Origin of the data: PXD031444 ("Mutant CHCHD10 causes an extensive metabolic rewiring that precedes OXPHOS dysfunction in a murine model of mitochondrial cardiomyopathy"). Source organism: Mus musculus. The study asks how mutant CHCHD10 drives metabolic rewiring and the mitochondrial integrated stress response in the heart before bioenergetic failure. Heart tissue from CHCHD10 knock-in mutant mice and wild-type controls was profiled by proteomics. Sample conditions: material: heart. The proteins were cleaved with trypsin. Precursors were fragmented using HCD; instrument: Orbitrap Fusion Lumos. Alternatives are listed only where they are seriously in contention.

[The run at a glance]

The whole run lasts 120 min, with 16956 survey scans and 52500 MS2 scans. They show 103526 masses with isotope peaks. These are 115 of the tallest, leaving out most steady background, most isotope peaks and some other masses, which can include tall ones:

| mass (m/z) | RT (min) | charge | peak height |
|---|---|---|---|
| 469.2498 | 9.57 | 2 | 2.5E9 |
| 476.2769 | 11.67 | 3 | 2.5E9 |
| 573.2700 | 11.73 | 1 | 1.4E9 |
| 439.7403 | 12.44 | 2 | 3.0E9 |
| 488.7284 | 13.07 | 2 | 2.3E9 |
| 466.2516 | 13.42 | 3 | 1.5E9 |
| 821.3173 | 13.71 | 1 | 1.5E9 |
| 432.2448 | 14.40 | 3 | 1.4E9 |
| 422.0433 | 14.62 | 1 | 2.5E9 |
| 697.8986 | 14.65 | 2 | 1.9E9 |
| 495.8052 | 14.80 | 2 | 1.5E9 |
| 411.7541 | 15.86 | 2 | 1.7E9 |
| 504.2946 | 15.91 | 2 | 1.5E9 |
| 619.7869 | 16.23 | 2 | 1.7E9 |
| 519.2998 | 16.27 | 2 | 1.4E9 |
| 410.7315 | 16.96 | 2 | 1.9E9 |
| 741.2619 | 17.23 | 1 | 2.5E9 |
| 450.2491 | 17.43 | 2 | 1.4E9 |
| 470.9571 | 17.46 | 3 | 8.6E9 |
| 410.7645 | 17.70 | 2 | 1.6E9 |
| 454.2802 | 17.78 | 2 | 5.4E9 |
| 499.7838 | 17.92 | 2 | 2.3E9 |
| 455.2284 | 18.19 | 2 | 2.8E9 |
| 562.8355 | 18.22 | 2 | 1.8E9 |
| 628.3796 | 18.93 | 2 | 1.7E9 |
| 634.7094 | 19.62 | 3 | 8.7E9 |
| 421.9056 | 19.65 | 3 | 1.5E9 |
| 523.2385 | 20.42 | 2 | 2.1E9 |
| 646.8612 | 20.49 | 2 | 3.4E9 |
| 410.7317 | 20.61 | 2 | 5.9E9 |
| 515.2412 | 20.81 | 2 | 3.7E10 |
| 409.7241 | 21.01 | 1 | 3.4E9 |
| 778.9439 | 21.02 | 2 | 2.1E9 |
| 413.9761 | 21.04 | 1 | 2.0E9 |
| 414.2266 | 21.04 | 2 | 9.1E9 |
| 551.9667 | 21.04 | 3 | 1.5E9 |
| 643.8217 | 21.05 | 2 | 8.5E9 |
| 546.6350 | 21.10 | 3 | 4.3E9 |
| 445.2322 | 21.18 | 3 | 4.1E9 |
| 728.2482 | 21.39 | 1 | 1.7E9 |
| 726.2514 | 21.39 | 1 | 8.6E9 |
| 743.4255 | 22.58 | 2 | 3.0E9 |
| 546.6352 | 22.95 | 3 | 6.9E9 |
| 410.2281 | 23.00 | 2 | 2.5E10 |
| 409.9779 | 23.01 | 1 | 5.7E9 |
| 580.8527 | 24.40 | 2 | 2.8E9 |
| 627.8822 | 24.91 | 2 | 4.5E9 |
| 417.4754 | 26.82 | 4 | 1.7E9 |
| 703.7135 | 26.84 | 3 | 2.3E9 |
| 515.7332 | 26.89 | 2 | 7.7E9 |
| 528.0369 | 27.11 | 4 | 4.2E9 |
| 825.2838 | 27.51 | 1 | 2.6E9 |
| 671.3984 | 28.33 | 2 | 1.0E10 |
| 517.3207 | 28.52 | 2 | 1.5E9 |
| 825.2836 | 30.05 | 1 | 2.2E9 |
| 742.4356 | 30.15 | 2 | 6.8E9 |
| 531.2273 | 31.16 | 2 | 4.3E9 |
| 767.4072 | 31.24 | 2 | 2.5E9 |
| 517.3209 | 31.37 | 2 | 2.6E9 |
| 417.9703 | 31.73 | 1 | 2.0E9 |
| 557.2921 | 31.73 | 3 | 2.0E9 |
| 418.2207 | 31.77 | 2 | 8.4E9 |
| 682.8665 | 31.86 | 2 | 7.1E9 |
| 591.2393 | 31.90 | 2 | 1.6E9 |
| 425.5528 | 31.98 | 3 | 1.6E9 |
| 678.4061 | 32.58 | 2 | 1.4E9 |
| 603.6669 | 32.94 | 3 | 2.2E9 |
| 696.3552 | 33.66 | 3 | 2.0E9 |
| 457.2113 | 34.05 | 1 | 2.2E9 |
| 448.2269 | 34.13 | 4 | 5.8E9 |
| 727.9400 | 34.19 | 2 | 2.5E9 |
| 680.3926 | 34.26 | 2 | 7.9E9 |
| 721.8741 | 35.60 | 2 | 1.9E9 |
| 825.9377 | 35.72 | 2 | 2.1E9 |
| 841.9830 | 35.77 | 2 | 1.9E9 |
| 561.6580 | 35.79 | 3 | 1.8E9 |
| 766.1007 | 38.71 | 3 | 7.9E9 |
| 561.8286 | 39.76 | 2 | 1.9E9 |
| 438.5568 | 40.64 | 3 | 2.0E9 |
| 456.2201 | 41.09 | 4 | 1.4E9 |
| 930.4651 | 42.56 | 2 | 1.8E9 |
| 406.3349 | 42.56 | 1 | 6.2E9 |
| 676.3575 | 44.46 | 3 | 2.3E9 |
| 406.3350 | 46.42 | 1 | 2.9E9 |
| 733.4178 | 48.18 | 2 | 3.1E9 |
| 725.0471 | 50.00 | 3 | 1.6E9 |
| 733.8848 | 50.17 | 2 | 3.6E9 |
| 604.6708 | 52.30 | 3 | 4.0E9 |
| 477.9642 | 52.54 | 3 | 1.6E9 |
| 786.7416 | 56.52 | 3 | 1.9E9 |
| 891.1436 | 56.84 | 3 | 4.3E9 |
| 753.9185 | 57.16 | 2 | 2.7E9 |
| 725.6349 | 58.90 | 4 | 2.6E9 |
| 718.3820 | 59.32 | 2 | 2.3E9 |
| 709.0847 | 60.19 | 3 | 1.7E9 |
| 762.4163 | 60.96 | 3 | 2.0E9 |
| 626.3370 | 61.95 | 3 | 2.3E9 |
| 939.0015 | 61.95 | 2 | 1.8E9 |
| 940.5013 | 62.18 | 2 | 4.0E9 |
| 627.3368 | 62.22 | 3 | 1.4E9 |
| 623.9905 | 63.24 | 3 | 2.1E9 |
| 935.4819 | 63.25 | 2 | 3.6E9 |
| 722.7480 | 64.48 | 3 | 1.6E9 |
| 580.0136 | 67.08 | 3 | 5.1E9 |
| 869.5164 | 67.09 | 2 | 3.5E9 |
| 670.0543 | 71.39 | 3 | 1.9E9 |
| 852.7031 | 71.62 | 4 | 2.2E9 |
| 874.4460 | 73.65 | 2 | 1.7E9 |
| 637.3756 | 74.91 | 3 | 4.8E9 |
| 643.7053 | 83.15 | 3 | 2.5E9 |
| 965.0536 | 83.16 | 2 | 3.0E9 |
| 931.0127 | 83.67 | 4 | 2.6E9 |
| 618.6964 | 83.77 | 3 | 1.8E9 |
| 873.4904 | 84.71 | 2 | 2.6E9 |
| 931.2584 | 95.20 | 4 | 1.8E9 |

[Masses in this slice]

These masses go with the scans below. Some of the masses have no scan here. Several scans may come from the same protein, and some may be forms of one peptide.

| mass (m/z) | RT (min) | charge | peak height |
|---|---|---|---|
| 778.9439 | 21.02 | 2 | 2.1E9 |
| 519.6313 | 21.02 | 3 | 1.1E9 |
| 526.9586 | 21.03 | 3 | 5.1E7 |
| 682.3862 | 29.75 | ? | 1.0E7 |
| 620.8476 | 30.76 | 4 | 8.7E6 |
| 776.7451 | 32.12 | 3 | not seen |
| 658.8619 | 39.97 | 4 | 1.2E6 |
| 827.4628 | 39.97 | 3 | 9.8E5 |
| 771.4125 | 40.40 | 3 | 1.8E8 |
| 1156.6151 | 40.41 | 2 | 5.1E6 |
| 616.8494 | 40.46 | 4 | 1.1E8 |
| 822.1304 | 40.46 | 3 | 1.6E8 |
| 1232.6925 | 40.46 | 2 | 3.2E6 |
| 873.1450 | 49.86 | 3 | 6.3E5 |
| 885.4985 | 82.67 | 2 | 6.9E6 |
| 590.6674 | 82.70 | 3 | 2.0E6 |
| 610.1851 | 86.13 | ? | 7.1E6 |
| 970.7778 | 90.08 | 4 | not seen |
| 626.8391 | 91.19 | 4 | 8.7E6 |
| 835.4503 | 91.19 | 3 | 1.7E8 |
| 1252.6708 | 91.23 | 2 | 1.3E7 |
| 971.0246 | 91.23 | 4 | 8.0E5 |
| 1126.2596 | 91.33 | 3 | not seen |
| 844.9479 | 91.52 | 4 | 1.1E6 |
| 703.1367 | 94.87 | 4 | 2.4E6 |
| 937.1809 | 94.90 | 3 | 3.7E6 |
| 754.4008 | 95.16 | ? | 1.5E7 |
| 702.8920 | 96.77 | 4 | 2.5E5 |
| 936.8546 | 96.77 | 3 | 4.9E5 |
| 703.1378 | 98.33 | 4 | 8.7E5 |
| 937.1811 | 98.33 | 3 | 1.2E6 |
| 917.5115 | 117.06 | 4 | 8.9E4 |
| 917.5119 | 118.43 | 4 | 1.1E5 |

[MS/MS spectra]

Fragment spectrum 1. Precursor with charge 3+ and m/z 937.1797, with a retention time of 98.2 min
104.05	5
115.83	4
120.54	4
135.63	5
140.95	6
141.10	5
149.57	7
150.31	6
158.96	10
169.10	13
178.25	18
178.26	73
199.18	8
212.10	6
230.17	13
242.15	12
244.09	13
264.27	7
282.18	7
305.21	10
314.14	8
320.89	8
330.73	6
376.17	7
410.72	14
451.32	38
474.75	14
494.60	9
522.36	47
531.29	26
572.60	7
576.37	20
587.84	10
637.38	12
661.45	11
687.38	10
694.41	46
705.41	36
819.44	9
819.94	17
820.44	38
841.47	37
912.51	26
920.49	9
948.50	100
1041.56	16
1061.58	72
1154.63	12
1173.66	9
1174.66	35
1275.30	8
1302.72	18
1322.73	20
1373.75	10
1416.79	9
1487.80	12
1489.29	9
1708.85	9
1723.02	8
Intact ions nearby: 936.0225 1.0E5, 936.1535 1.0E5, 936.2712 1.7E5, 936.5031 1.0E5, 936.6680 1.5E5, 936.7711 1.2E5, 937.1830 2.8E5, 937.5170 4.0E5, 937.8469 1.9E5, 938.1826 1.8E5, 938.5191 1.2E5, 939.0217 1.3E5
Likeliest peptide: (+304.21)-GTLEDQIIQANPALEAFGN(+0.98)AK(+304.21)
Reliability: 0.99
From: Myosin-6 (Myh6, Q02566) (or a close relative)
Labelled peaks: 141.10 (int PA-28) | 169.10 (int PA) | 212.10 (int NP) | 242.15 (int QI) | 244.09 (int DQ) | 282.18 (int PAL) | 305.21 (cleaved tag) | 314.14 (int QAN) | 451.32 (y1) | 522.36 (y2) | 576.37 (b3) | 637.38 (y3) | 694.41 (y4) | 705.41 (b4) | 820.44 (b5) | 841.47 (y5) | 912.51 (y6) | 948.50 (b6) | 1041.56 (y7) | 1061.58 (b7) | 1154.63 (y8) | 1174.66 (b8) | 1302.72 (b9) | 1322.73 (y10) | 1487.80 (b11)

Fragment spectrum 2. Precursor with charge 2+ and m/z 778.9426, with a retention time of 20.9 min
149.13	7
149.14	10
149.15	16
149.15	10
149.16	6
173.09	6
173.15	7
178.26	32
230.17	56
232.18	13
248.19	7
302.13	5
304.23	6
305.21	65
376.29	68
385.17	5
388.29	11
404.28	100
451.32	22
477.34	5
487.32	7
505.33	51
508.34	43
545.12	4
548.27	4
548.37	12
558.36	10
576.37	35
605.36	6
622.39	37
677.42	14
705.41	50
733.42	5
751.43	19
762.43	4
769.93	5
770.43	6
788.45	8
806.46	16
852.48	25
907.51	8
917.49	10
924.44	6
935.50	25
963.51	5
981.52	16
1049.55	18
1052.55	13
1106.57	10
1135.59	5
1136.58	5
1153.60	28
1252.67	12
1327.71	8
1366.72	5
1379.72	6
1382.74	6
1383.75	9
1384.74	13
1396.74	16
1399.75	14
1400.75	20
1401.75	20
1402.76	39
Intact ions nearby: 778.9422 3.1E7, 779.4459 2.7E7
Likeliest peptide: (+304.21)-VTAETENGK(+304.21)
Reliability: 0.99
From: Myosin-6 (Myh6, Q02566) (or a close relative)
Labelled peaks: 173.09 (int TA) | 302.13 (int TAE) | 305.21 (cleaved tag) | 376.29 (a1) | 404.28 (b1) | 451.32 (y1) | 477.34 (a2) | 487.32 (b2-18) | 505.33 (b2) | 508.34 (y2) | 548.37 (a3) | 558.36 (b3-18) | 576.37 (b3) | 605.36 (y3-17) | 622.39 (y3) | 677.42 (a4) | 705.41 (b4) | 733.42 (y4-18) | 751.43 (y4) | 770.43 (precursor-17^2+) | 788.45 (b5-18) | 806.46 (b5) | 852.48 (y5) | 907.51 (a6) | 917.49 (b6-18) | 935.50 (b6) | 963.51 (y6-18) | 981.52 (y6) | 1049.55 (b7) | 1052.55 (y7) | 1106.57 (b8) | 1135.59 (y8-18) | 1136.58 (y8-17) | 1153.60 (y8)

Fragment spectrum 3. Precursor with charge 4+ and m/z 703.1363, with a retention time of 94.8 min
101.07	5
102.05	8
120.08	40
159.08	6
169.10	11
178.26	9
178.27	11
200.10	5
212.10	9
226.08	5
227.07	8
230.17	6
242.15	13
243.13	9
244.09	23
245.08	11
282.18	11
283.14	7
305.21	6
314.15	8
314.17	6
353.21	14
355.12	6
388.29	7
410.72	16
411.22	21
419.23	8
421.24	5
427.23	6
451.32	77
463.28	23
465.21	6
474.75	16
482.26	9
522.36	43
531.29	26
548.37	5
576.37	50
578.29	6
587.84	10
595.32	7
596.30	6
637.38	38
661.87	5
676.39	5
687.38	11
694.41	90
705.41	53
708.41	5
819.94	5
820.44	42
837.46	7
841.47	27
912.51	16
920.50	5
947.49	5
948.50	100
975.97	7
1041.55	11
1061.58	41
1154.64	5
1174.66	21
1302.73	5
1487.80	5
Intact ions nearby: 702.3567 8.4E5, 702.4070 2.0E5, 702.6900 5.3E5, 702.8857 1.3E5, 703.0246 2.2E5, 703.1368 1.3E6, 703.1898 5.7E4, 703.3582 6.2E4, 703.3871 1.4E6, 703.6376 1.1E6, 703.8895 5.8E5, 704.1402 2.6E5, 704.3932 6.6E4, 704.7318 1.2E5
The same neutral mass as scan 1, in a different charge state, but 3 min earlier. The peaks in common include that scan's y1, y2, y3, y4, y5, y6, y7 and y8.
Likeliest peptide: (+304.21)-GTLEDQIIQANPALEAFGN(+0.98)AK(+304.21)
Reliability: 0.99
From: Myosin-6 (Myh6, Q02566) (or a close relative)
Labelled peaks: 101.07 (Imm-Q) | 102.05 (Imm-E) | 120.08 (Imm-F) | 169.10 (int PA) | 200.10 (int QA) | 212.10 (int NP) | 227.07 (int ED-18) | 242.15 (int QI) | 243.13 (int LE) | 244.09 (int DQ) | 245.08 (int ED) | 282.18 (int PAL) | 283.14 (int ANP) | 305.21 (cleaved tag) | 314.15 (int QAN) | 314.17 (int ALE) | 411.22 (int PALE) | 421.24 (y5^2+) | 427.23 (int IQAN) | 451.32 (y1) | 463.28 (b2) | 482.26 (int PALEA) | 522.36 (y2) | 548.37 (a3) | 576.37 (b3) | 637.38 (y3) | 661.87 (y10^2+) | 676.39 (y4-18) | 694.41 (y4) | 705.41 (b4) | 820.44 (b5) | 841.47 (y5) | 912.51 (y6) | 920.50 (a6) | 948.50 (b6) | 1041.55 (y7) | 1061.58 (b7) | 1154.64 (y8) | 1174.66 (b8) | 1302.73 (b9) | 1487.80 (b11)

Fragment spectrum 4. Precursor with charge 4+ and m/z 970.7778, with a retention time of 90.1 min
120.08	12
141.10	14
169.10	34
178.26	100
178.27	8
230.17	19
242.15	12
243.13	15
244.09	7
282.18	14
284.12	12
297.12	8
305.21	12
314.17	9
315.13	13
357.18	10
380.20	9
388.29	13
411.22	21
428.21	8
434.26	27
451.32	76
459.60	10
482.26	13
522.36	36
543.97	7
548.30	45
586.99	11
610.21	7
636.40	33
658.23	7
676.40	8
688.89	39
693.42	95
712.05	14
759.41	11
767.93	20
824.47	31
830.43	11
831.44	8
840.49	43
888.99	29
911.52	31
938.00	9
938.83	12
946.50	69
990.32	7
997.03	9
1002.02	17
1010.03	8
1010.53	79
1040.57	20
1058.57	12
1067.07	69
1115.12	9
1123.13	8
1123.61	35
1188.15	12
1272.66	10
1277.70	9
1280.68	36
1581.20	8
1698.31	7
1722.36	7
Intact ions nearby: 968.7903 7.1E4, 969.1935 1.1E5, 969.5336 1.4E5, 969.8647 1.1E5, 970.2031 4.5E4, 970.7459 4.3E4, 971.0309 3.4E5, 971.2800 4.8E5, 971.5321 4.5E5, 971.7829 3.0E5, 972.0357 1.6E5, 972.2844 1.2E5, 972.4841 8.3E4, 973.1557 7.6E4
Likeliest peptide: (+304.21)-ENPNANK(+304.21)GTLEDQIIQANPALEAFGNAK(+304.21)
Reliability: 0.90
From: Myosin-6 (Myh6, Q02566)
Labelled peaks: 120.08 (Imm-F) | 141.10 (int PA-28) | 169.10 (int PA) | 242.15 (int QI) | 243.13 (int LE) | 244.09 (int DQ) | 282.18 (int PAL) | 305.21 (cleaved tag) | 314.17 (int ALE) | 357.18 (int DQI) | 411.22 (int PALE) | 434.26 (b1) | 451.32 (y1) | 482.26 (int PALEA) | 522.36 (y2) | 548.30 (b2) | 636.40 (y3) | 676.40 (y4-17) | 688.89 (b7^2+) | 693.42 (y4) | 767.93 (b9^2+) | 824.47 (b10^2+) | 830.43 (b5) | 840.49 (y5) | 888.99 (b11^2+) | 911.52 (y6) | 938.00 (b12-17^2+) | 946.50 (b12^2+) | 1002.02 (b13-17^2+) | 1010.53 (b13^2+) | 1040.57 (y7) | 1058.57 (b14-17^2+) | 1067.07 (b14^2+) | 1123.61 (b15^2+)

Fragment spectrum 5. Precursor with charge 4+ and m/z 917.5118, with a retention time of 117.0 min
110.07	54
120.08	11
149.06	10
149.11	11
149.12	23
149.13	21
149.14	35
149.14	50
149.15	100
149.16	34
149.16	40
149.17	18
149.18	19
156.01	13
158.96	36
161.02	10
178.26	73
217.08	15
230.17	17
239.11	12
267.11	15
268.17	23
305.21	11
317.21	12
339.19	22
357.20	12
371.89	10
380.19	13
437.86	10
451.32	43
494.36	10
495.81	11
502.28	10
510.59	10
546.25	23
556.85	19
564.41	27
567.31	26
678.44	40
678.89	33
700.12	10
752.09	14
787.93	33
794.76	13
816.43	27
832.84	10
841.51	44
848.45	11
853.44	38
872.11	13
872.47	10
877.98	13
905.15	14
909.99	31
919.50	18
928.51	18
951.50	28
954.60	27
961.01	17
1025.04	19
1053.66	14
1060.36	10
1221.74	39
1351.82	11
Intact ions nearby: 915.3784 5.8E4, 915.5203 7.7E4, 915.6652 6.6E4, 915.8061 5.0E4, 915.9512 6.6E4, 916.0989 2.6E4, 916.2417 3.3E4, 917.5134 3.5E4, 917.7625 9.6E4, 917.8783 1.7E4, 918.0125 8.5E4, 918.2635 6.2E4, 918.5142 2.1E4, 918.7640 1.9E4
Likeliest peptide: (+304.21)-FDK(+304.21)IEDM(+15.99)AMLTFLHEPAVLYNLK(+304.21)
Reliability: 0.90
Other contenders: (+304.21)-FDK(+304.21)IEDMAM(+15.99)LTFLHEPAVLYNLK(+304.21), 0.05
From: Myosin-6 (Myh6, Q02566) (or a close relative)
Labelled peaks for the leading candidate: 110.07 (Imm-H) | 120.08 (Imm-F) | 268.17 (int PAV) | 305.21 (cleaved tag) | 380.19 (int LHE) | 451.32 (y1) | 556.85 (b4^2+) | 564.41 (y2) | 567.31 (b2) | 678.44 (y3) | 678.89 (b6^2+) | 787.93 (b8^2+) | 841.51 (y4) | 848.45 (b16^3+) | 853.44 (b9^2+) | 872.11 (b17^3+) | 905.15 (b18^3+) | 909.99 (b10^2+) | 951.50 (b11-18^2+) | 954.60 (y5) | 1025.04 (b12-18^2+) | 1053.66 (y6) | 1221.74 (y8)

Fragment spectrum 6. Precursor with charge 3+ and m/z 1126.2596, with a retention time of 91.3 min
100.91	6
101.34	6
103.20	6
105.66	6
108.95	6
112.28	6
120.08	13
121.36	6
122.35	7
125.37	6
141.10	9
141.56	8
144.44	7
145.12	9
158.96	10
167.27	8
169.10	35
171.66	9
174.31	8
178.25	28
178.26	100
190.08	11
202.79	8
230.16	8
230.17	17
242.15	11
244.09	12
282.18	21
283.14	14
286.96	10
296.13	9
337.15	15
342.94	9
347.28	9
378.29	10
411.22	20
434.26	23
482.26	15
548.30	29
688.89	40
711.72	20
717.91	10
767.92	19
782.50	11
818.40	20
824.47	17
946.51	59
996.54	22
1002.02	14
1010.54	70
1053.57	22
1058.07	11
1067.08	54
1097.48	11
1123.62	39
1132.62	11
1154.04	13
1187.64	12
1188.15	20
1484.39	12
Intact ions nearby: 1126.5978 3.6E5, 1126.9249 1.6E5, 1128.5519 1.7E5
Relative to scan 4, this peptide measures about 503.33 Da lighter. Recurring here: that scan's b2, b7^2+, b9^2+, b10^2+, b12^2+, b13^2+, b14^2+ and b15^2+.
Likeliest peptide: (+304.21)-ENPNANK(+304.21)GTLEDQIIQANPALEAFGN
Reliability: 0.99
From: Myosin-6 (Myh6, Q02566)
Labelled peaks: 120.08 (Imm-F) | 141.10 (int PA-28) | 169.10 (int PA) | 190.08 (y2) | 242.15 (int QI) | 244.09 (int DQ) | 282.18 (int PAL) | 283.14 (int PNA) | 337.15 (y3) | 411.22 (int PALE) | 434.26 (b1) | 482.26 (int PALEA) | 548.30 (b2) | 688.89 (b7^2+) | 767.92 (b9^2+) | 818.40 (y8) | 824.47 (b10^2+) | 946.51 (b12^2+) | 1002.02 (b13-17^2+) | 1010.54 (b13^2+) | 1058.07 (b14-18^2+) | 1067.08 (b14^2+) | 1123.62 (b15^2+) | 1187.64 (b16^2+) | 1188.15 (b16^2+ isotope)

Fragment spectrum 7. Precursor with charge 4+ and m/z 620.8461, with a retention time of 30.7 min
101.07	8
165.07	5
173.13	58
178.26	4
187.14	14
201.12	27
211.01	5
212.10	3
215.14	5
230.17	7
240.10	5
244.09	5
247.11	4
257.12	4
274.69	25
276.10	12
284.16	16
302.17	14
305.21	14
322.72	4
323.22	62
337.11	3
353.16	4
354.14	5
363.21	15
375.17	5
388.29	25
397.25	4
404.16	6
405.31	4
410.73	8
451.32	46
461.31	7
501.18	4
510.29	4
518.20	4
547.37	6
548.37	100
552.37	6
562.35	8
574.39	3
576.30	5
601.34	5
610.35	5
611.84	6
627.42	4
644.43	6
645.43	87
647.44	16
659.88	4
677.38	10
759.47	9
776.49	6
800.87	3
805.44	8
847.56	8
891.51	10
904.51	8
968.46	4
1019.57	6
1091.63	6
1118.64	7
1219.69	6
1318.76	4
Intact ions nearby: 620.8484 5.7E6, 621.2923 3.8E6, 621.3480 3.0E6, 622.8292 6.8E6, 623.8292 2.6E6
Likeliest peptide: TVTIK(+304.21)EDQVM(+15.99)QQNPPK(+304.21)
Reliability: 0.99
From: Myosin-6 (Myh6, Q02566)
Labelled peaks: 101.07 (Imm-Q) | 173.13 (a2) | 187.14 (int TI-28) | 201.12 (b2) | 212.10 (int NP) | 215.14 (int TI) | 244.09 (int DQ) | 247.11 (int VM(+15.99)) | 257.12 (int QQ) | 274.69 (y2^2+) | 276.10 (int M(+15.99)Q) | 284.16 (b3-18) | 302.17 (b3) | 305.21 (cleaved tag) | 323.22 (y3^2+) | 375.17 (int QVM(+15.99)) | 397.25 (b4-18) | 404.16 (int M(+15.99)QQ) | 451.32 (y1) | 518.20 (int M(+15.99)QQN) | 548.37 (y2) | 562.35 (int K(+304.21)E) | 601.34 (b8-18^2+) | 610.35 (b8^2+) | 627.42 (y3-18) | 645.43 (y3) | 647.44 (int TIK(+304.21)) | 659.88 (b9^2+) | 677.38 (int K(+304.21)ED) | 759.47 (y4) | 776.49 (int TIK(+304.21)E) | 805.44 (int K(+304.21)EDQ) | 847.56 (b5) | 1091.63 (b7) | 1219.69 (b8) | 1318.76 (b9)

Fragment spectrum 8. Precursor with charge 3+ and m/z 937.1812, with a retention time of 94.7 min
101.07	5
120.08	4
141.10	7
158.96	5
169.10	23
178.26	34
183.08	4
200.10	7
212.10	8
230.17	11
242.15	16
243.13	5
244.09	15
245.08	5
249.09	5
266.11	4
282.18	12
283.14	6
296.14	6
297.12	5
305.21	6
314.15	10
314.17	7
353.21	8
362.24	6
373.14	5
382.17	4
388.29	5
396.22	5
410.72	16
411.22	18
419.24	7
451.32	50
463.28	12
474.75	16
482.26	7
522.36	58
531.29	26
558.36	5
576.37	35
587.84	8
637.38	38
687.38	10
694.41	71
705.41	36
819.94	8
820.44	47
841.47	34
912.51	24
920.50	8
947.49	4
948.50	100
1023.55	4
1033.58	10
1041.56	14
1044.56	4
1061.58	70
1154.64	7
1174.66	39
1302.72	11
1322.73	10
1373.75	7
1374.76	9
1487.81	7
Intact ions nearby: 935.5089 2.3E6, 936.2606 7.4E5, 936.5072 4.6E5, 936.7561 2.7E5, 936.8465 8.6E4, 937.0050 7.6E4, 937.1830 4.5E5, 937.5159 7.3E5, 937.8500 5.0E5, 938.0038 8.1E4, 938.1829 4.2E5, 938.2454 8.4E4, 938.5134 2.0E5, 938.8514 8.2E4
The same precursor as scan 1, but 3 min earlier. Shared peaks include scan 1's y2, y3, y4, y5, y6, y7, y8 and y10.
Likeliest peptide: (+304.21)-GTLEDQIIQANPALEAFGN(+0.98)AK(+304.21)
Reliability: 0.99
From: Myosin-6 (Myh6, Q02566) (or a close relative)
Labelled peaks: 101.07 (Imm-Q) | 120.08 (Imm-F) | 141.10 (int PA-28) | 169.10 (int PA) | 200.10 (int QA) | 212.10 (int NP) | 242.15 (int QI) | 243.13 (int LE) | 244.09 (int DQ) | 245.08 (int ED) | 282.18 (int PAL) | 283.14 (int ANP) | 305.21 (cleaved tag) | 314.15 (int QAN) | 314.17 (int ALE) | 362.24 (b1) | 373.14 (int EDQ) | 396.22 (int NPAL) | 411.22 (int PALE) | 451.32 (y1) | 463.28 (b2) | 482.26 (int PALEA) | 522.36 (y2) | 558.36 (b3-18) | 576.37 (b3) | 637.38 (y3) | 694.41 (y4) | 705.41 (b4) | 820.44 (b5) | 841.47 (y5) | 912.51 (y6) | 920.50 (a6) | 948.50 (b6) | 1023.55 (y7-18) | 1033.58 (a7) | 1041.56 (y7) | 1044.56 (b7-17) | 1061.58 (b7) | 1154.64 (y8) | 1174.66 (b8) | 1302.72 (b9) | 1322.73 (y10) | 1373.75 (b10) | 1374.76 (b10 isotope) | 1487.81 (b11)

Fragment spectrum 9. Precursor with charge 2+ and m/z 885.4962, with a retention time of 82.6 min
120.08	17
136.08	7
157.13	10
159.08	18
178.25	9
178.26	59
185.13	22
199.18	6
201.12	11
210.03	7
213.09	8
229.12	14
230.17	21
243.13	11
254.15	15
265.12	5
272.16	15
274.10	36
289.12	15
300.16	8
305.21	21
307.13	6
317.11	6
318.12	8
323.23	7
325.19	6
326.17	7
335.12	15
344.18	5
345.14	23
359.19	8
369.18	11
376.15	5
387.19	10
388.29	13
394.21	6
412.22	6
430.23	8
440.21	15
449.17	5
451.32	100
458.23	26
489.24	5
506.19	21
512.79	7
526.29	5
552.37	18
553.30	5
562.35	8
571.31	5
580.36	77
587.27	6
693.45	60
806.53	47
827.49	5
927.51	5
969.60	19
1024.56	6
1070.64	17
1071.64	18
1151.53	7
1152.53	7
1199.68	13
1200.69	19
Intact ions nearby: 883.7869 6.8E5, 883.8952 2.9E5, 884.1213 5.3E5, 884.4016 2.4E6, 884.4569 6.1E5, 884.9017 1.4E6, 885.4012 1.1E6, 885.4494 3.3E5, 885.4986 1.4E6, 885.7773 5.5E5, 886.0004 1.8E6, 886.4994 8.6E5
Likeliest peptide: LASADIETYLLEK(+304.21)
Reliability: 0.99
From: Myosin-6 (Myh6, Q02566) (or a close relative)
Labelled peaks: 136.08 (Imm-Y) | 157.13 (a2) | 159.08 (int AS) | 185.13 (b2) | 201.12 (int DI-28) | 229.12 (int DI) | 243.13 (int IE) | 254.15 (b3-18) | 265.12 (int TY) | 272.16 (b3) | 274.10 (int SAD) | 300.16 (int ADI) | 305.21 (cleaved tag) | 325.19 (b4-18) | 326.17 (int IET-18) | 344.18 (int IET) | 345.14 (int ASAD) | 387.19 (int SADI) | 430.23 (a5) | 440.21 (b5-18) | 451.32 (y1) | 458.23 (b5) | 553.30 (b6-18) | 562.35 (y2-18) | 571.31 (b6) | 580.36 (y2) | 693.45 (y3) | 806.53 (y4) | 969.60 (y5) | 1070.64 (y6) | 1071.64 (y6 isotope) | 1199.68 (y7) | 1200.69 (y7 isotope)

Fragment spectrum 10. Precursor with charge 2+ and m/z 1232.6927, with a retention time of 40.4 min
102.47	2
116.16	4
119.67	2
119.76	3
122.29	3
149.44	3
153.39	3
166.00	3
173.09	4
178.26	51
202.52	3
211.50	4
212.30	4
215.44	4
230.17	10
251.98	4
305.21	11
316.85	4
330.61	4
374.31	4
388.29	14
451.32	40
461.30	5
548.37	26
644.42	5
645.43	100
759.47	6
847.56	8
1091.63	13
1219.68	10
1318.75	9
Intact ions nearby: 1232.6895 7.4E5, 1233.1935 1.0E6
Relative to scan 7, this peptide measures about 15.98 Da lighter. The peaks in common include scan 7's b5, b7, b8, b9, y1, y2, y3 and y4.
Likeliest peptide: TVTIK(+304.21)EDQVMQQNPPK(+304.21)
Reliability: 0.99
From: Myosin-6 (Myh6, Q02566)
Labelled peaks: 305.21 (cleaved tag) | 451.32 (y1) | 548.37 (y2) | 645.43 (y3) | 759.47 (y4) | 847.56 (b5) | 1091.63 (b7) | 1219.68 (b8) | 1318.75 (b9)

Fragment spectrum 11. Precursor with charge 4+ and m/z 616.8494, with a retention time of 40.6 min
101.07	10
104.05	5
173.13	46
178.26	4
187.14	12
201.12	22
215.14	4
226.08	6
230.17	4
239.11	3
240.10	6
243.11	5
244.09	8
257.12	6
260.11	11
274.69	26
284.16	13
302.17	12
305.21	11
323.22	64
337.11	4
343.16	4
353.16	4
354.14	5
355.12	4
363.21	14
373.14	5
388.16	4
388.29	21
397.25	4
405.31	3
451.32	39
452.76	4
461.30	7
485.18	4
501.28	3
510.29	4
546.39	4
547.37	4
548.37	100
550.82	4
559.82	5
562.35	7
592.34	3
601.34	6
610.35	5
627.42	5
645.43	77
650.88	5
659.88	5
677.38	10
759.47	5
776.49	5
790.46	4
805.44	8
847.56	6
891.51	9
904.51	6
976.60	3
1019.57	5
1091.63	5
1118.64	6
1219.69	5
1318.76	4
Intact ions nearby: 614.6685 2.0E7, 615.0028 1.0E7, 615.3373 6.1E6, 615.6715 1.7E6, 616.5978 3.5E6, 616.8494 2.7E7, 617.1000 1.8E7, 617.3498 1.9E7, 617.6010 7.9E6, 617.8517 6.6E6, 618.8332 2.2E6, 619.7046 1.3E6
Same neutral mass as scan 10, at another charge and at about the same time. The peaks in common include scan 10's b5, b7, b8, b9, y1, y2, y3 and y4.
Likeliest peptide: TVTIK(+304.21)EDQVMQQNPPK(+304.21)
Reliability: 0.99
From: Myosin-6 (Myh6, Q02566)
Labelled peaks: 101.07 (Imm-Q) | 104.05 (Imm-M) | 173.13 (a2) | 187.14 (int TI-28) | 201.12 (b2) | 215.14 (int TI) | 243.11 (int QN) | 244.09 (int DQ) | 257.12 (int QQ) | 260.11 (int MQ) | 274.69 (y2^2+) | 284.16 (b3-18) | 302.17 (b3) | 305.21 (cleaved tag) | 323.22 (y3^2+) | 343.16 (int DQV) | 355.12 (int EDQ-18) | 373.14 (int EDQ) | 388.16 (int MQQ) | 397.25 (b4-18) | 451.32 (y1) | 546.39 (int IK(+304.21)) | 548.37 (y2) | 562.35 (int K(+304.21)E) | 601.34 (b8-18^2+) | 610.35 (b8^2+) | 627.42 (y3-18) | 645.43 (y3) | 650.88 (b9-18^2+) | 659.88 (b9^2+) | 677.38 (int K(+304.21)ED) | 759.47 (y4) | 776.49 (int TIK(+304.21)E) | 790.46 (int IK(+304.21)ED) | 805.44 (int K(+304.21)EDQ) | 847.56 (b5) | 976.60 (b6) | 1091.63 (b7) | 1219.69 (b8) | 1318.76 (b9)

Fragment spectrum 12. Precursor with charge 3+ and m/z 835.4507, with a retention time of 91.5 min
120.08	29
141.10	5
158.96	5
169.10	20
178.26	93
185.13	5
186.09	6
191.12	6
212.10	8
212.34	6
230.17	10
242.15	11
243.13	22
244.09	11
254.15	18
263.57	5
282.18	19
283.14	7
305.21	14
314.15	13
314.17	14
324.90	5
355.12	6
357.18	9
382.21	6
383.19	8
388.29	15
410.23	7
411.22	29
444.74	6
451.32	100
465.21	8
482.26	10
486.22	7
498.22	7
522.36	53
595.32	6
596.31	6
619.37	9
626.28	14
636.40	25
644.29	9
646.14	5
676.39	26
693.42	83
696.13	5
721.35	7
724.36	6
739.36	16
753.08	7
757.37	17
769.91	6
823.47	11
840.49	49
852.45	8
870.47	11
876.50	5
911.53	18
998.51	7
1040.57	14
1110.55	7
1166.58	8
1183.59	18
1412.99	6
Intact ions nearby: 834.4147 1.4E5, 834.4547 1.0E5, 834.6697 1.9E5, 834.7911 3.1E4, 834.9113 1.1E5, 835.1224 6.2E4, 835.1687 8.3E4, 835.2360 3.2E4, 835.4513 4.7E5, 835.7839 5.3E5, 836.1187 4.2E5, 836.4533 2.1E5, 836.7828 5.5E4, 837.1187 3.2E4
Against scan 4, this peptide measures about 1375.75 Da lighter. Shared peaks include scan 4's y1, y2, y3, y4, y5, y6 and y7.
Likeliest peptide: GTLEDQIIQANPALEAFGNAK(+304.21)
Reliability: 0.99
From: Myosin-6 (Myh6, Q02566) (or a close relative)
Labelled peaks: 120.08 (Imm-F) | 141.10 (int PA-28) | 169.10 (int PA) | 185.13 (int AL) | 186.09 (int AN) | 212.10 (int NP) | 242.15 (int QI) | 243.13 (int LE) | 244.09 (int DQ) | 254.15 (b3-18) | 282.18 (int PAL) | 283.14 (int ANP) | 305.21 (cleaved tag) | 314.15 (int QAN) | 314.17 (int ALE) | 357.18 (int DQI) | 383.19 (b4-18) | 411.22 (int PALE) | 451.32 (y1) | 482.26 (int PALEA) | 486.22 (int LEDQ) | 498.22 (b5-18) | 522.36 (y2) | 619.37 (y3-17) | 626.28 (b6-18) | 636.40 (y3) | 644.29 (b6) | 676.39 (y4-17) | 693.42 (y4) | 739.36 (b7-18) | 757.37 (b7) | 823.47 (y5-17) | 840.49 (y5) | 852.45 (b8-18) | 870.47 (b8) | 911.53 (y6) | 998.51 (b9) | 1040.57 (y7) | 1166.58 (b11-17) | 1183.59 (b11)

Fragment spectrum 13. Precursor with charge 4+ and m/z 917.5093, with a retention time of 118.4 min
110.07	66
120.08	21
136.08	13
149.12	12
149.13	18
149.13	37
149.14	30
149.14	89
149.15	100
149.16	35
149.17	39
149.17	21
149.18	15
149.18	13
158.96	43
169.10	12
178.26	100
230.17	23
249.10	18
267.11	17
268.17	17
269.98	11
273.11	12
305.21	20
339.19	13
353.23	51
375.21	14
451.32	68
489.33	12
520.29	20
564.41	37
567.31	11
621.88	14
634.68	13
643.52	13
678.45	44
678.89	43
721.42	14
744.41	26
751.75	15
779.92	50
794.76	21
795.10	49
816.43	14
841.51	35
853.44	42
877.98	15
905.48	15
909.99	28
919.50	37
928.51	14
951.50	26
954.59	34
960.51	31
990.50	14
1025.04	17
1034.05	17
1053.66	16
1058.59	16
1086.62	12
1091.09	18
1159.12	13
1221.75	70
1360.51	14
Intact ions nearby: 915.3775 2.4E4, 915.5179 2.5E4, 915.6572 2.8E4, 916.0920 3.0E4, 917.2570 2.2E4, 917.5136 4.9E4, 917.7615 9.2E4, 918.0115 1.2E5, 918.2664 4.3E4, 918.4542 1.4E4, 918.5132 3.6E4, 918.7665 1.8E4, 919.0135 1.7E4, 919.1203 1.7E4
The same precursor as scan 5. A modification may sit on another residue here, which would move the fragments between the two sites. Recurring here: scan 5's b10^2+, y1, y2, y3, y4, y5, y6 and y8.
Likeliest peptide: (+304.21)-FDK(+304.21)IEDMAM(+15.99)LTFLHEPAVLYNLK(+304.21)
Reliability: 0.99
From: Myosin-6 (Myh6, Q02566) (or a close relative)
Labelled peaks: 110.07 (Imm-H) | 120.08 (Imm-F) | 136.08 (Imm-Y) | 268.17 (int PAV) | 305.21 (cleaved tag) | 451.32 (y1) | 564.41 (y2) | 567.31 (b2) | 678.45 (y3) | 678.89 (b6^2+) | 744.41 (b7^2+) | 779.92 (b8^2+) | 841.51 (y4) | 853.44 (b9^2+) | 909.99 (b10^2+) | 951.50 (b11-18^2+) | 954.59 (y5) | 960.51 (b11^2+) | 1025.04 (b12-18^2+) | 1034.05 (b12^2+) | 1053.66 (y6) | 1159.12 (b14^2+) | 1221.75 (y8)

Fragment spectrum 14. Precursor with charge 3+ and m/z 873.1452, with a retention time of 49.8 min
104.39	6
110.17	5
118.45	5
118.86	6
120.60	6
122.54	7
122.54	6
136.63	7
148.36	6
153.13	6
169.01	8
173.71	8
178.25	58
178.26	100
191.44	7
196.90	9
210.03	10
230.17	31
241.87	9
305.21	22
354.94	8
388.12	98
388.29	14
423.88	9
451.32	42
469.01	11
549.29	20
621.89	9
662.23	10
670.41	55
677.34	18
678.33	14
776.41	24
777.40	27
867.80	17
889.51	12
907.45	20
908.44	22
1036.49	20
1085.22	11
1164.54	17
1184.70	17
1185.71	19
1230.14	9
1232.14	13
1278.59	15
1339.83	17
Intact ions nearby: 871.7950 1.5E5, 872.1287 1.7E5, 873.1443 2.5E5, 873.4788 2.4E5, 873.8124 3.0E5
Likeliest peptide: (+304.21)-EDQVMQ(+0.98)QNPPK(+304.21)FDK(+304.21)
Reliability: 0.65
Other contenders: (+304.21)-EDQ(+0.98)VMQQNPPK(+304.21)FDK(+304.21), 0.20; (+304.21)-EDQVMQQN(+0.98)PPK(+304.21)FDK(+304.21), 0.05
From: Myosin-6 (Myh6, Q02566) (or a close relative)
Labelled peaks for the leading candidate: 305.21 (cleaved tag) | 451.32 (y1) | 549.29 (b2) | 621.89 (y5^2+) | 670.41 (y6^2+) | 677.34 (b3) | 776.41 (b4) | 889.51 (int PPK(+304.21)FD) | 907.45 (b5) | 1036.49 (b6) | 1164.54 (b7) | 1278.59 (b8) | 1339.83 (y6)

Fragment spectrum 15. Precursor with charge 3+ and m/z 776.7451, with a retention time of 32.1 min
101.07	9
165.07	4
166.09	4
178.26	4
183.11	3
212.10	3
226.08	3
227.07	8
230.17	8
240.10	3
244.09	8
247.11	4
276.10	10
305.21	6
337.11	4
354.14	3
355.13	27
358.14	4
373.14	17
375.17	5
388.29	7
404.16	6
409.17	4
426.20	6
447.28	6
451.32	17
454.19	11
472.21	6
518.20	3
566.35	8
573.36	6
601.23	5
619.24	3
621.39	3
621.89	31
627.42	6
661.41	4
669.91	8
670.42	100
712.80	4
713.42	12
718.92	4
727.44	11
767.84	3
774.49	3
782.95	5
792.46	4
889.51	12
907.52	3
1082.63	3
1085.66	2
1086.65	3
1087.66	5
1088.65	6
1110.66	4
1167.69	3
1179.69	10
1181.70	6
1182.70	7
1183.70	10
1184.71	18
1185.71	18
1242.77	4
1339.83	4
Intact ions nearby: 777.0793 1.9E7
Likeliest peptide: EDQVM(+15.99)QQNPPK(+304.21)FDK(+304.21)
Reliability: 0.99
From: Myosin-6 (Myh6, Q02566) (or a close relative)
Labelled peaks: 101.07 (Imm-Q) | 212.10 (int NP) | 227.07 (b2-18) | 244.09 (int DQ) | 247.11 (int VM(+15.99)) | 276.10 (int M(+15.99)Q) | 305.21 (cleaved tag) | 355.13 (b3-18) | 373.14 (b3) | 375.17 (int QVM(+15.99)) | 404.16 (int M(+15.99)QQ) | 451.32 (y1) | 454.19 (b4-18) | 472.21 (b4) | 518.20 (int M(+15.99)QQN) | 566.35 (y2) | 573.36 (y4^2+) | 601.23 (b5-18) | 619.24 (b5) | 621.89 (y5^2+) | 627.42 (int PPK(+304.21)) | 661.41 (y6-18^2+) | 670.42 (y6^2+) | 713.42 (y3) | 718.92 (y7-17^2+) | 727.44 (y7^2+) | 774.49 (int PPK(+304.21)F) | 782.95 (y8-17^2+) | 792.46 (int PK(+304.21)FD) | 889.51 (int PPK(+304.21)FD) | 1242.77 (y5) | 1339.83 (y6)

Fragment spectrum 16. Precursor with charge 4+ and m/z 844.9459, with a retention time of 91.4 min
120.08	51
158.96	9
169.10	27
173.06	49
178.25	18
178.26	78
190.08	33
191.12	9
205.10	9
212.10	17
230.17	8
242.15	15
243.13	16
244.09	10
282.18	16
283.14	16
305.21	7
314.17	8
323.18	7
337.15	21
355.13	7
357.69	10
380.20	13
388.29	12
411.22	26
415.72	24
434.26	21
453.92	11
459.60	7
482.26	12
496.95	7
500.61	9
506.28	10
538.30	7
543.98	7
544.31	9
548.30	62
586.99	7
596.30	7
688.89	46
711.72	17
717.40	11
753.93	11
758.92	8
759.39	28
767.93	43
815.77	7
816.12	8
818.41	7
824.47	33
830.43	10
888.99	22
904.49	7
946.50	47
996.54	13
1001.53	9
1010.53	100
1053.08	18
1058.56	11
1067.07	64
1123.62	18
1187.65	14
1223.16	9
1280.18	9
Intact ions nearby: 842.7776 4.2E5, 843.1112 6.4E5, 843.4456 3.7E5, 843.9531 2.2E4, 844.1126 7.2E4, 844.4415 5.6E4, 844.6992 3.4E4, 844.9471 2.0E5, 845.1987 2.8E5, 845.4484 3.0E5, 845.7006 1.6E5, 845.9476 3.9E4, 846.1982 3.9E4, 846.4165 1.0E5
The same neutral mass as scan 6, in a different charge state and at about the same time. Recurring here: scan 6's b12^2+, b13^2+, b14^2+, b15^2+, b16^2+, y2, y3 and y8.
Likeliest peptide: (+304.21)-ENPNANK(+304.21)GTLEDQIIQANPALEAFGN
Reliability: 0.99
From: Myosin-6 (Myh6, Q02566)
Labelled peaks: 120.08 (Imm-F) | 169.10 (int PA) | 173.06 (y2-17) | 190.08 (y2) | 205.10 (int FG) | 212.10 (int NP) | 242.15 (int QI) | 243.13 (int LE) | 244.09 (int DQ) | 282.18 (int PAL) | 283.14 (int PNA) | 305.21 (cleaved tag) | 314.17 (int ALE) | 337.15 (y3) | 411.22 (int PALE) | 434.26 (b1) | 482.26 (int PALEA) | 548.30 (b2) | 688.89 (b7^2+) | 717.40 (b8^2+) | 758.92 (b9-18^2+) | 759.39 (b4) | 767.93 (b9^2+) | 818.41 (y8) | 824.47 (b10^2+) | 830.43 (b5) | 888.99 (b11^2+) | 946.50 (b12^2+) | 1001.53 (b13-18^2+) | 1010.53 (b13^2+) | 1058.56 (b14-17^2+) | 1067.07 (b14^2+) | 1123.62 (b15^2+) | 1187.65 (b16^2+) | 1223.16 (b17^2+) | 1280.18 (b18^2+)

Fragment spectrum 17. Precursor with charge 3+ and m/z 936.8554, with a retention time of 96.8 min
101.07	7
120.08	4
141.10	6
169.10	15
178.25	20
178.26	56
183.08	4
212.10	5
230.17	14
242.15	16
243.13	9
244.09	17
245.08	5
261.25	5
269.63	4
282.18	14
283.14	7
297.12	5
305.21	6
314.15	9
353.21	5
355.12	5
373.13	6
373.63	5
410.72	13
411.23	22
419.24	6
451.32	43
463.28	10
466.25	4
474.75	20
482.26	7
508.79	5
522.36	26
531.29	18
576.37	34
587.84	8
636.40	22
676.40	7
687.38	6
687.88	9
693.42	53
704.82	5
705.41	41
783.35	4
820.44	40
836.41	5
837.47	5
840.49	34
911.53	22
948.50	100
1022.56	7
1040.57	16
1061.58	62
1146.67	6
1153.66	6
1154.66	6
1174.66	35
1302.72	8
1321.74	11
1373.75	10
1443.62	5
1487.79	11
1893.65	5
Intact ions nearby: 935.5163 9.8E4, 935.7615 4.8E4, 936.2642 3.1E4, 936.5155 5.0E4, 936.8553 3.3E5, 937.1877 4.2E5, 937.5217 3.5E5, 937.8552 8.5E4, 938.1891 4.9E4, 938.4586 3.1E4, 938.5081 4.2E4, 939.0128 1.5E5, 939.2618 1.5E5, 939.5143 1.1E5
Compared with scan 12, this peptide measures about 304.21 Da heavier. Recurring here: that scan's y1, y2, y3, y4, y5, y6 and y7. Shifted by that mass: scan 12's b6 to 948.50, b7 to 1061.58, b8 to 1174.66, b9 to 1302.72, b11 to 1487.79.
Likeliest peptide: (+304.21)-GTLEDQIIQANPALEAFGNAK(+304.21)
Reliability: 0.99
From: Myosin-6 (Myh6, Q02566) (or a close relative)
Labelled peaks: 101.07 (Imm-Q) | 120.08 (Imm-F) | 141.10 (int PA-28) | 169.10 (int PA) | 212.10 (int NP) | 242.15 (int QI) | 243.13 (int LE) | 244.09 (int DQ) | 245.08 (int ED) | 282.18 (int PAL) | 283.14 (int ANP) | 305.21 (cleaved tag) | 314.15 (int QAN) | 355.12 (int EDQ-18) | 373.13 (int EDQ) | 411.23 (int PALE) | 451.32 (y1) | 463.28 (b2) | 482.26 (int PALEA) | 522.36 (y2) | 576.37 (b3) | 636.40 (y3) | 676.40 (y4-17) | 693.42 (y4) | 705.41 (b4) | 820.44 (b5) | 840.49 (y5) | 911.53 (y6) | 948.50 (b6) | 1022.56 (y7-18) | 1040.57 (y7) | 1061.58 (b7) | 1146.67 (a8) | 1153.66 (y8) | 1154.66 (y8 isotope) | 1174.66 (b8) | 1302.72 (b9) | 1321.74 (y10) | 1373.75 (b10) | 1487.79 (b11)

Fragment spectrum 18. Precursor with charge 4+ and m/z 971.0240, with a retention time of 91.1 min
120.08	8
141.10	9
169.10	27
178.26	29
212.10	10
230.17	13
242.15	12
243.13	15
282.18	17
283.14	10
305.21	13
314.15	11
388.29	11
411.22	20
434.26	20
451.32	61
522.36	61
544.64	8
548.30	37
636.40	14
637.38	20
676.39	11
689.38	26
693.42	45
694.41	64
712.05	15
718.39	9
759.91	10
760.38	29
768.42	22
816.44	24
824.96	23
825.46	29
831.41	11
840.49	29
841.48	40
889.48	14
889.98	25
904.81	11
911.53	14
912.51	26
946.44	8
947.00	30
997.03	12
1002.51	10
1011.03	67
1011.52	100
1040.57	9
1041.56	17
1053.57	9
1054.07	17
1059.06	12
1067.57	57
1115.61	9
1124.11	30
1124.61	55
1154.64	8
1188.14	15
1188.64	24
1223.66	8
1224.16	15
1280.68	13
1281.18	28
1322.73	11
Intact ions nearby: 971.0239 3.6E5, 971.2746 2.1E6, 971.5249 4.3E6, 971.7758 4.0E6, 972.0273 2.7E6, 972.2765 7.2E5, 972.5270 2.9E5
Against scan 4, the neutral mass is about 0.98 Da heavier. Recurring here: that scan's b2, y1, y2, y3, y4, y5, y6 and y7. Moved by the same mass, divided by the ion's charge: scan 4's b5 to 831.41, b7^2+ to 689.38, b9^2+ to 768.42, b10^2+ to 824.96, b11^2+ to 889.48.
Likeliest peptide: (+304.21)-ENPN(+0.98)ANK(+304.21)GTLEDQIIQANPALEAFGNAK(+304.21)
Reliability: 0.95
From: Myosin-6 (Myh6, Q02566)
Labelled peaks: 120.08 (Imm-F) | 141.10 (int PA-28) | 169.10 (int PA) | 212.10 (int NP) | 242.15 (int QI) | 243.13 (int LE) | 282.18 (int PAL) | 283.14 (int ANP) | 305.21 (cleaved tag) | 314.15 (int QAN) | 411.22 (int PALE) | 434.26 (b1) | 451.32 (y1) | 522.36 (y2) | 548.30 (b2) | 636.40 (y3) | 676.39 (y4-17) | 689.38 (b7^2+) | 693.42 (y4) | 718.39 (y11^2+) | 759.91 (b9-17^2+) | 760.38 (b4) | 768.42 (b9^2+) | 816.44 (b10-17^2+) | 824.96 (b10^2+) | 825.46 (b10^2+ isotope) | 831.41 (b5) | 840.49 (y5) | 889.48 (b11^2+) | 889.98 (b11^2+ isotope) | 911.53 (y6) | 947.00 (b12^2+) | 1002.51 (b13-17^2+) | 1011.03 (b13^2+) | 1011.52 (b13^2+ isotope) | 1040.57 (y7) | 1059.06 (b14-17^2+) | 1067.57 (b14^2+) | 1124.11 (b15^2+) | 1124.61 (b15^2+ isotope) | 1188.14 (b16^2+) | 1188.64 (b16^2+ isotope) | 1223.66 (b17^2+) | 1224.16 (y20^2+) | 1280.68 (b18^2+) | 1281.18 (b18^2+ isotope)

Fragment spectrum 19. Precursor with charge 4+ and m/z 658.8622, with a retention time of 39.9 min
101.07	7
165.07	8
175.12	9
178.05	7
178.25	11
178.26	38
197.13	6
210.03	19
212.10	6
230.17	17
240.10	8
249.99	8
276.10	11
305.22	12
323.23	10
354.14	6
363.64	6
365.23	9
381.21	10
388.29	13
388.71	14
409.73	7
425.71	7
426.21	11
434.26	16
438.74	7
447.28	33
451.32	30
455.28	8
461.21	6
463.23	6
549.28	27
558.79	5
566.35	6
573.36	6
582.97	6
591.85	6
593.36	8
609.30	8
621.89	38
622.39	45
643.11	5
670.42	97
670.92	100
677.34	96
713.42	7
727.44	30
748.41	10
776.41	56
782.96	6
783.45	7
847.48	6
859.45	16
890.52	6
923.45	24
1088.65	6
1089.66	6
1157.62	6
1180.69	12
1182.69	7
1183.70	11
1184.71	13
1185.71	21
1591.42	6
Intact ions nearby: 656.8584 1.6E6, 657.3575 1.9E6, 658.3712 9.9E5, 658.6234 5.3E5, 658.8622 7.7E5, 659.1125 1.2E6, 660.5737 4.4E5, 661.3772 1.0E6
Compared with scan 15, this peptide measures about 304.21 Da heavier. Shared peaks include that scan's y1, y2, y3, y4^2+, y5^2+, y6^2+ and y7^2+. Moved by the same mass: scan 15's b3 to 677.34, b4 to 776.41, b5 to 923.45.
Likeliest peptide: (+304.21)-EDQVM(+15.99)QQNPPK(+304.21)FDK(+304.21)
Reliability: 0.99
From: Myosin-6 (Myh6, Q02566) (or a close relative)
Labelled peaks: 101.07 (Imm-Q) | 212.10 (int NP) | 276.10 (int M(+15.99)Q) | 305.22 (cleaved tag) | 434.26 (b1) | 447.28 (y6^3+) | 451.32 (y1) | 549.28 (b2) | 566.35 (y2) | 573.36 (y4^2+) | 621.89 (y5^2+) | 622.39 (y5^2+ isotope) | 670.42 (y6^2+) | 670.92 (y6^2+ isotope) | 677.34 (b3) | 713.42 (y3) | 727.44 (y7^2+) | 748.41 (a4) | 776.41 (b4) | 782.96 (y8-17^2+) | 783.45 (y8-17^2+ isotope) | 859.45 (b5-64) | 923.45 (b5)

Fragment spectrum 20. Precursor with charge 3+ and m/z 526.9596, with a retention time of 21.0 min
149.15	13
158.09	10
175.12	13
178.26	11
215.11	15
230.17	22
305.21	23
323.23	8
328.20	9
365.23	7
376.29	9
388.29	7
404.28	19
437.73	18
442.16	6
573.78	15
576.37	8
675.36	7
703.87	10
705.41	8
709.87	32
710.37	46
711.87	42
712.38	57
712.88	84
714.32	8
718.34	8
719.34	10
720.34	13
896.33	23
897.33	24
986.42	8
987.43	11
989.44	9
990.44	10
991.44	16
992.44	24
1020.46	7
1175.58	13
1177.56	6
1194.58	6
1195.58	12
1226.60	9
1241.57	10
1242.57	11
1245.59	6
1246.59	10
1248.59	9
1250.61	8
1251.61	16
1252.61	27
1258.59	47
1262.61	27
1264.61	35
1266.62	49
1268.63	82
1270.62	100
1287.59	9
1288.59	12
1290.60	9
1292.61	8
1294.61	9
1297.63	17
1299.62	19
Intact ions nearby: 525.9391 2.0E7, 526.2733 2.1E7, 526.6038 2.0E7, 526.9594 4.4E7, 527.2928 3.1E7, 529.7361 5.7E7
Likeliest peptide: unassigned

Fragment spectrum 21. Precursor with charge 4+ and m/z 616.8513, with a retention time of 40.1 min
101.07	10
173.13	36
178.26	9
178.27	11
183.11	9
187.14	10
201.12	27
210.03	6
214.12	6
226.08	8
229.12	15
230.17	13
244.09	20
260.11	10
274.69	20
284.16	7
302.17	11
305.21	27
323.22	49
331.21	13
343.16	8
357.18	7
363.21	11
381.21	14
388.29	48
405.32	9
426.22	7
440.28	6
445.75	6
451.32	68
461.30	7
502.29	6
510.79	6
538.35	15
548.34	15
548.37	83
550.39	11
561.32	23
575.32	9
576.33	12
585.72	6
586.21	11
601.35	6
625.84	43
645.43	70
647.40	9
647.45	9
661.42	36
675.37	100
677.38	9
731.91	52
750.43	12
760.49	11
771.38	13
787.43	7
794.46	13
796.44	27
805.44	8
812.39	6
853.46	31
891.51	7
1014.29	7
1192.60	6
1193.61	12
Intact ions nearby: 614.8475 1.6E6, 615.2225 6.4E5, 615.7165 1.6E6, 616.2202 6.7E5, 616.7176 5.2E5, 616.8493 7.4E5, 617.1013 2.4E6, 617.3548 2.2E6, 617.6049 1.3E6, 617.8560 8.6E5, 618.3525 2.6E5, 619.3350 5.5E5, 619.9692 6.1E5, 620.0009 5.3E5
The same neutral mass as scan 10, in a different charge state and at about the same time. The peaks in common include scan 10's y1, y2 and y3.
Likeliest peptide: TVTIK(+304.21)EDQVMQQNPPK(+304.21)
Reliability: 0.85
From: Myosin-6 (Myh6, Q02566)
Labelled peaks: 101.07 (Imm-Q) | 173.13 (a2) | 183.11 (b2-18) | 201.12 (b2) | 274.69 (y2^2+) | 284.16 (b3-18) | 302.17 (b3) | 305.21 (cleaved tag) | 323.22 (y3^2+) | 343.16 (int DQV) | 451.32 (y1) | 548.37 (y2) | 645.43 (y3) | 647.45 (int TIK(+304.21)) | 677.38 (int K(+304.21)ED) | 805.44 (int K(+304.21)EDQ) | 853.46 (b12^2+)

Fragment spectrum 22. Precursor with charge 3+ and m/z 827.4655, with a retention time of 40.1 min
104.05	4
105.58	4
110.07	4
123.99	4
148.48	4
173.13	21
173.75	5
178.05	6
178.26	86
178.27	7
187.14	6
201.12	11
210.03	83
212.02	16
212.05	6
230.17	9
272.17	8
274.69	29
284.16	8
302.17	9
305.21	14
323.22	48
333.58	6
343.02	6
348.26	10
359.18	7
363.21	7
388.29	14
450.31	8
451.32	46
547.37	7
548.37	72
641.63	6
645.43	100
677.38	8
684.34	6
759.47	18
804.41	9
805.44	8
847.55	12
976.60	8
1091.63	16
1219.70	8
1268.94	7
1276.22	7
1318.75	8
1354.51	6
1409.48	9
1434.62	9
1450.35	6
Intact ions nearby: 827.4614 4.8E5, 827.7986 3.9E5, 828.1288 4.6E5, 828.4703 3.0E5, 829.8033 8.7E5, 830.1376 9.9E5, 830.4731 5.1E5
Same neutral mass as scan 7, at another charge, but 9 min later. Shared peaks include that scan's b7, b9, y1, y2, y2^2+, y3, y3^2+ and y4.
Likeliest peptide: TVTIK(+304.21)EDQVM(+15.99)QQNPPK(+304.21)
Reliability: 0.99
From: Myosin-6 (Myh6, Q02566)
Labelled peaks: 104.05 (Imm-M) | 173.13 (a2) | 201.12 (b2) | 274.69 (y2^2+) | 284.16 (b3-18) | 302.17 (b3) | 305.21 (cleaved tag) | 323.22 (y3^2+) | 451.32 (y1) | 548.37 (y2) | 645.43 (y3) | 677.38 (int K(+304.21)ED) | 759.47 (y4) | 805.44 (int K(+304.21)EDQ) | 847.55 (b5) | 976.60 (b6) | 1091.63 (b7) | 1318.75 (b9)

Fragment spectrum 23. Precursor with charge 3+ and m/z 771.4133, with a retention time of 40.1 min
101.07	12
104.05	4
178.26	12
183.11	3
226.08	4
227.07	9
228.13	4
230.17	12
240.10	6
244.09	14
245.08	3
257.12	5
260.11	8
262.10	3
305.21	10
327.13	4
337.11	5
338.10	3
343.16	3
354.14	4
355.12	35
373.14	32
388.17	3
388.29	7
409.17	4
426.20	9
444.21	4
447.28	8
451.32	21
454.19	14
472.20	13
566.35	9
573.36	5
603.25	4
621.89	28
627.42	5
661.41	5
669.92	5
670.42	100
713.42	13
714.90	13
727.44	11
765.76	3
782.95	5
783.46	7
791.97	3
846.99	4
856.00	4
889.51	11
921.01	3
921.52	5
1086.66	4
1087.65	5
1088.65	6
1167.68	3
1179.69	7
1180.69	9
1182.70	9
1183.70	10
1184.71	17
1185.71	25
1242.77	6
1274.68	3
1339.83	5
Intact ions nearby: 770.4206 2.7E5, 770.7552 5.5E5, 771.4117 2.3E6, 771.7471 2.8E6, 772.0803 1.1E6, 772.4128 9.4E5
Compared with scan 15, this peptide measures about 16.00 Da lighter. Shared peaks include scan 15's y2, y3, y4^2+, y5, y5^2+, y6, y6^2+ and y7^2+. Moved by the same mass: scan 15's b5 to 603.25.
Likeliest peptide: EDQVMQQNPPK(+304.21)FDK(+304.21)
Reliability: 0.99
From: Myosin-6 (Myh6, Q02566) (or a close relative)
Labelled peaks: 101.07 (Imm-Q) | 104.05 (Imm-M) | 227.07 (b2-18) | 228.13 (int QV) | 244.09 (int DQ) | 245.08 (b2) | 257.12 (int QQ) | 260.11 (int MQ) | 305.21 (cleaved tag) | 343.16 (int DQV) | 355.12 (b3-18) | 373.14 (b3) | 388.17 (int MQQ) | 444.21 (a4) | 451.32 (y1) | 454.19 (b4-18) | 472.20 (b4) | 566.35 (y2) | 573.36 (y4^2+) | 603.25 (b5) | 621.89 (y5^2+) | 627.42 (int PPK(+304.21)) | 661.41 (y6-18^2+) | 670.42 (y6^2+) | 713.42 (y3) | 727.44 (y7^2+) | 782.95 (y8-17^2+) | 783.46 (y8-17^2+ isotope) | 846.99 (y9-17^2+) | 889.51 (int PPK(+304.21)FD) | 921.01 (y10^2+) | 921.52 (y10^2+ isotope) | 1242.77 (y5) | 1339.83 (y6)

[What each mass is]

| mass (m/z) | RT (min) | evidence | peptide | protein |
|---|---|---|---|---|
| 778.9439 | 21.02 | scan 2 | (+304.21)-VTAETENGK(+304.21) | Myh6 (or a close relative) |
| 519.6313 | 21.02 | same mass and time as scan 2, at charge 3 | (+304.21)-VTAETENGK(+304.21) | Myh6 (or a close relative) |
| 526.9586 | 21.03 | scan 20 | unknown | - |
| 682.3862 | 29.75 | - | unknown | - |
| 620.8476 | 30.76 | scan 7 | TVTIK(+304.21)EDQVM(+15.99)QQNPPK(+304.21) | Myh6 |
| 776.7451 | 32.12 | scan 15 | EDQVM(+15.99)QQNPPK(+304.21)FDK(+304.21) | Myh6 (or a close relative) |
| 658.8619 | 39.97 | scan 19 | (+304.21)-EDQVM(+15.99)QQNPPK(+304.21)FDK(+304.21) | Myh6 (or a close relative) |
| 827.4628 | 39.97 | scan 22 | TVTIK(+304.21)EDQVM(+15.99)QQNPPK(+304.21) | Myh6 |
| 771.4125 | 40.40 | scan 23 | EDQVMQQNPPK(+304.21)FDK(+304.21) | Myh6 (or a close relative) |
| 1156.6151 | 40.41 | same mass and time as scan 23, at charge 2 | EDQVMQQNPPK(+304.21)FDK(+304.21) | Myh6 (or a close relative) |
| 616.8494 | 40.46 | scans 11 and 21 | TVTIK(+304.21)EDQVMQQNPPK(+304.21) | Myh6 |
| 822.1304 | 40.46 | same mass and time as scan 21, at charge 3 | TVTIK(+304.21)EDQVMQQNPPK(+304.21) | Myh6 |
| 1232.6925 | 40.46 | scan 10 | TVTIK(+304.21)EDQVMQQNPPK(+304.21) | Myh6 |
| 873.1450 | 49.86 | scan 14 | (+304.21)-EDQVMQ(+0.98)QNPPK(+304.21)FDK(+304.21) (site uncertain) | Myh6 (or a close relative) |
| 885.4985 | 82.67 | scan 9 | LASADIETYLLEK(+304.21) | Myh6 (or a close relative) |
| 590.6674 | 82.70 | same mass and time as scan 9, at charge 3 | LASADIETYLLEK(+304.21) | Myh6 (or a close relative) |
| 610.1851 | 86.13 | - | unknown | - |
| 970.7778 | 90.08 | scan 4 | (+304.21)-ENPNANK(+304.21)GTLEDQIIQANPALEAFGNAK(+304.21) | Myh6 |
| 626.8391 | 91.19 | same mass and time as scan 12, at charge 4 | GTLEDQIIQANPALEAFGNAK(+304.21) | Myh6 (or a close relative) |
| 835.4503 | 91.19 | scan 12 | GTLEDQIIQANPALEAFGNAK(+304.21) | Myh6 (or a close relative) |
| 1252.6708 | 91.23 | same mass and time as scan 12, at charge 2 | GTLEDQIIQANPALEAFGNAK(+304.21) | Myh6 (or a close relative) |
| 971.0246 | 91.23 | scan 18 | (+304.21)-ENPN(+0.98)ANK(+304.21)GTLEDQIIQANPALEAFGNAK(+304.21) | Myh6 |
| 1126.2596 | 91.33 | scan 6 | (+304.21)-ENPNANK(+304.21)GTLEDQIIQANPALEAFGN | Myh6 |
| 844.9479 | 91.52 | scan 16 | (+304.21)-ENPNANK(+304.21)GTLEDQIIQANPALEAFGN | Myh6 |
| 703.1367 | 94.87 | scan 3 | (+304.21)-GTLEDQIIQANPALEAFGN(+0.98)AK(+304.21) | Myh6 (or a close relative) |
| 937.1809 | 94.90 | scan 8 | (+304.21)-GTLEDQIIQANPALEAFGN(+0.98)AK(+304.21) | Myh6 (or a close relative) |
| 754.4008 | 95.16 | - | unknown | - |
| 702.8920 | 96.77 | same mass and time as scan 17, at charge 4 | (+304.21)-GTLEDQIIQANPALEAFGNAK(+304.21) | Myh6 (or a close relative) |
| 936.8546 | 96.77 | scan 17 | (+304.21)-GTLEDQIIQANPALEAFGNAK(+304.21) | Myh6 (or a close relative) |
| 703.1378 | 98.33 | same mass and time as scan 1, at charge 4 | (+304.21)-GTLEDQIIQANPALEAFGN(+0.98)AK(+304.21) | Myh6 (or a close relative) |
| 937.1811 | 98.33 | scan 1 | (+304.21)-GTLEDQIIQANPALEAFGN(+0.98)AK(+304.21) | Myh6 (or a close relative) |
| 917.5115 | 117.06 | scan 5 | (+304.21)-FDK(+304.21)IEDM(+15.99)AMLTFLHEPAVLYNLK(+304.21) (site uncertain) | Myh6 (or a close relative) |
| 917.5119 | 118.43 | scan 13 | (+304.21)-FDK(+304.21)IEDMAM(+15.99)LTFLHEPAVLYNLK(+304.21) | Myh6 (or a close relative) |

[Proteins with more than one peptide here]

- Scans 1, 2, 3, 4, 5, 6, 7, 8, 9, 10, 11, 12, 13, 14, 15, 16, 17, 18, 19, 21, 22 and 23: 8 peptides of Myosin-6 (Myh6, Q02566). These scans cover residues 59-106, 208-235 and 259-271 of its 1938 residues. 5 of the peptides could also come from a close relative.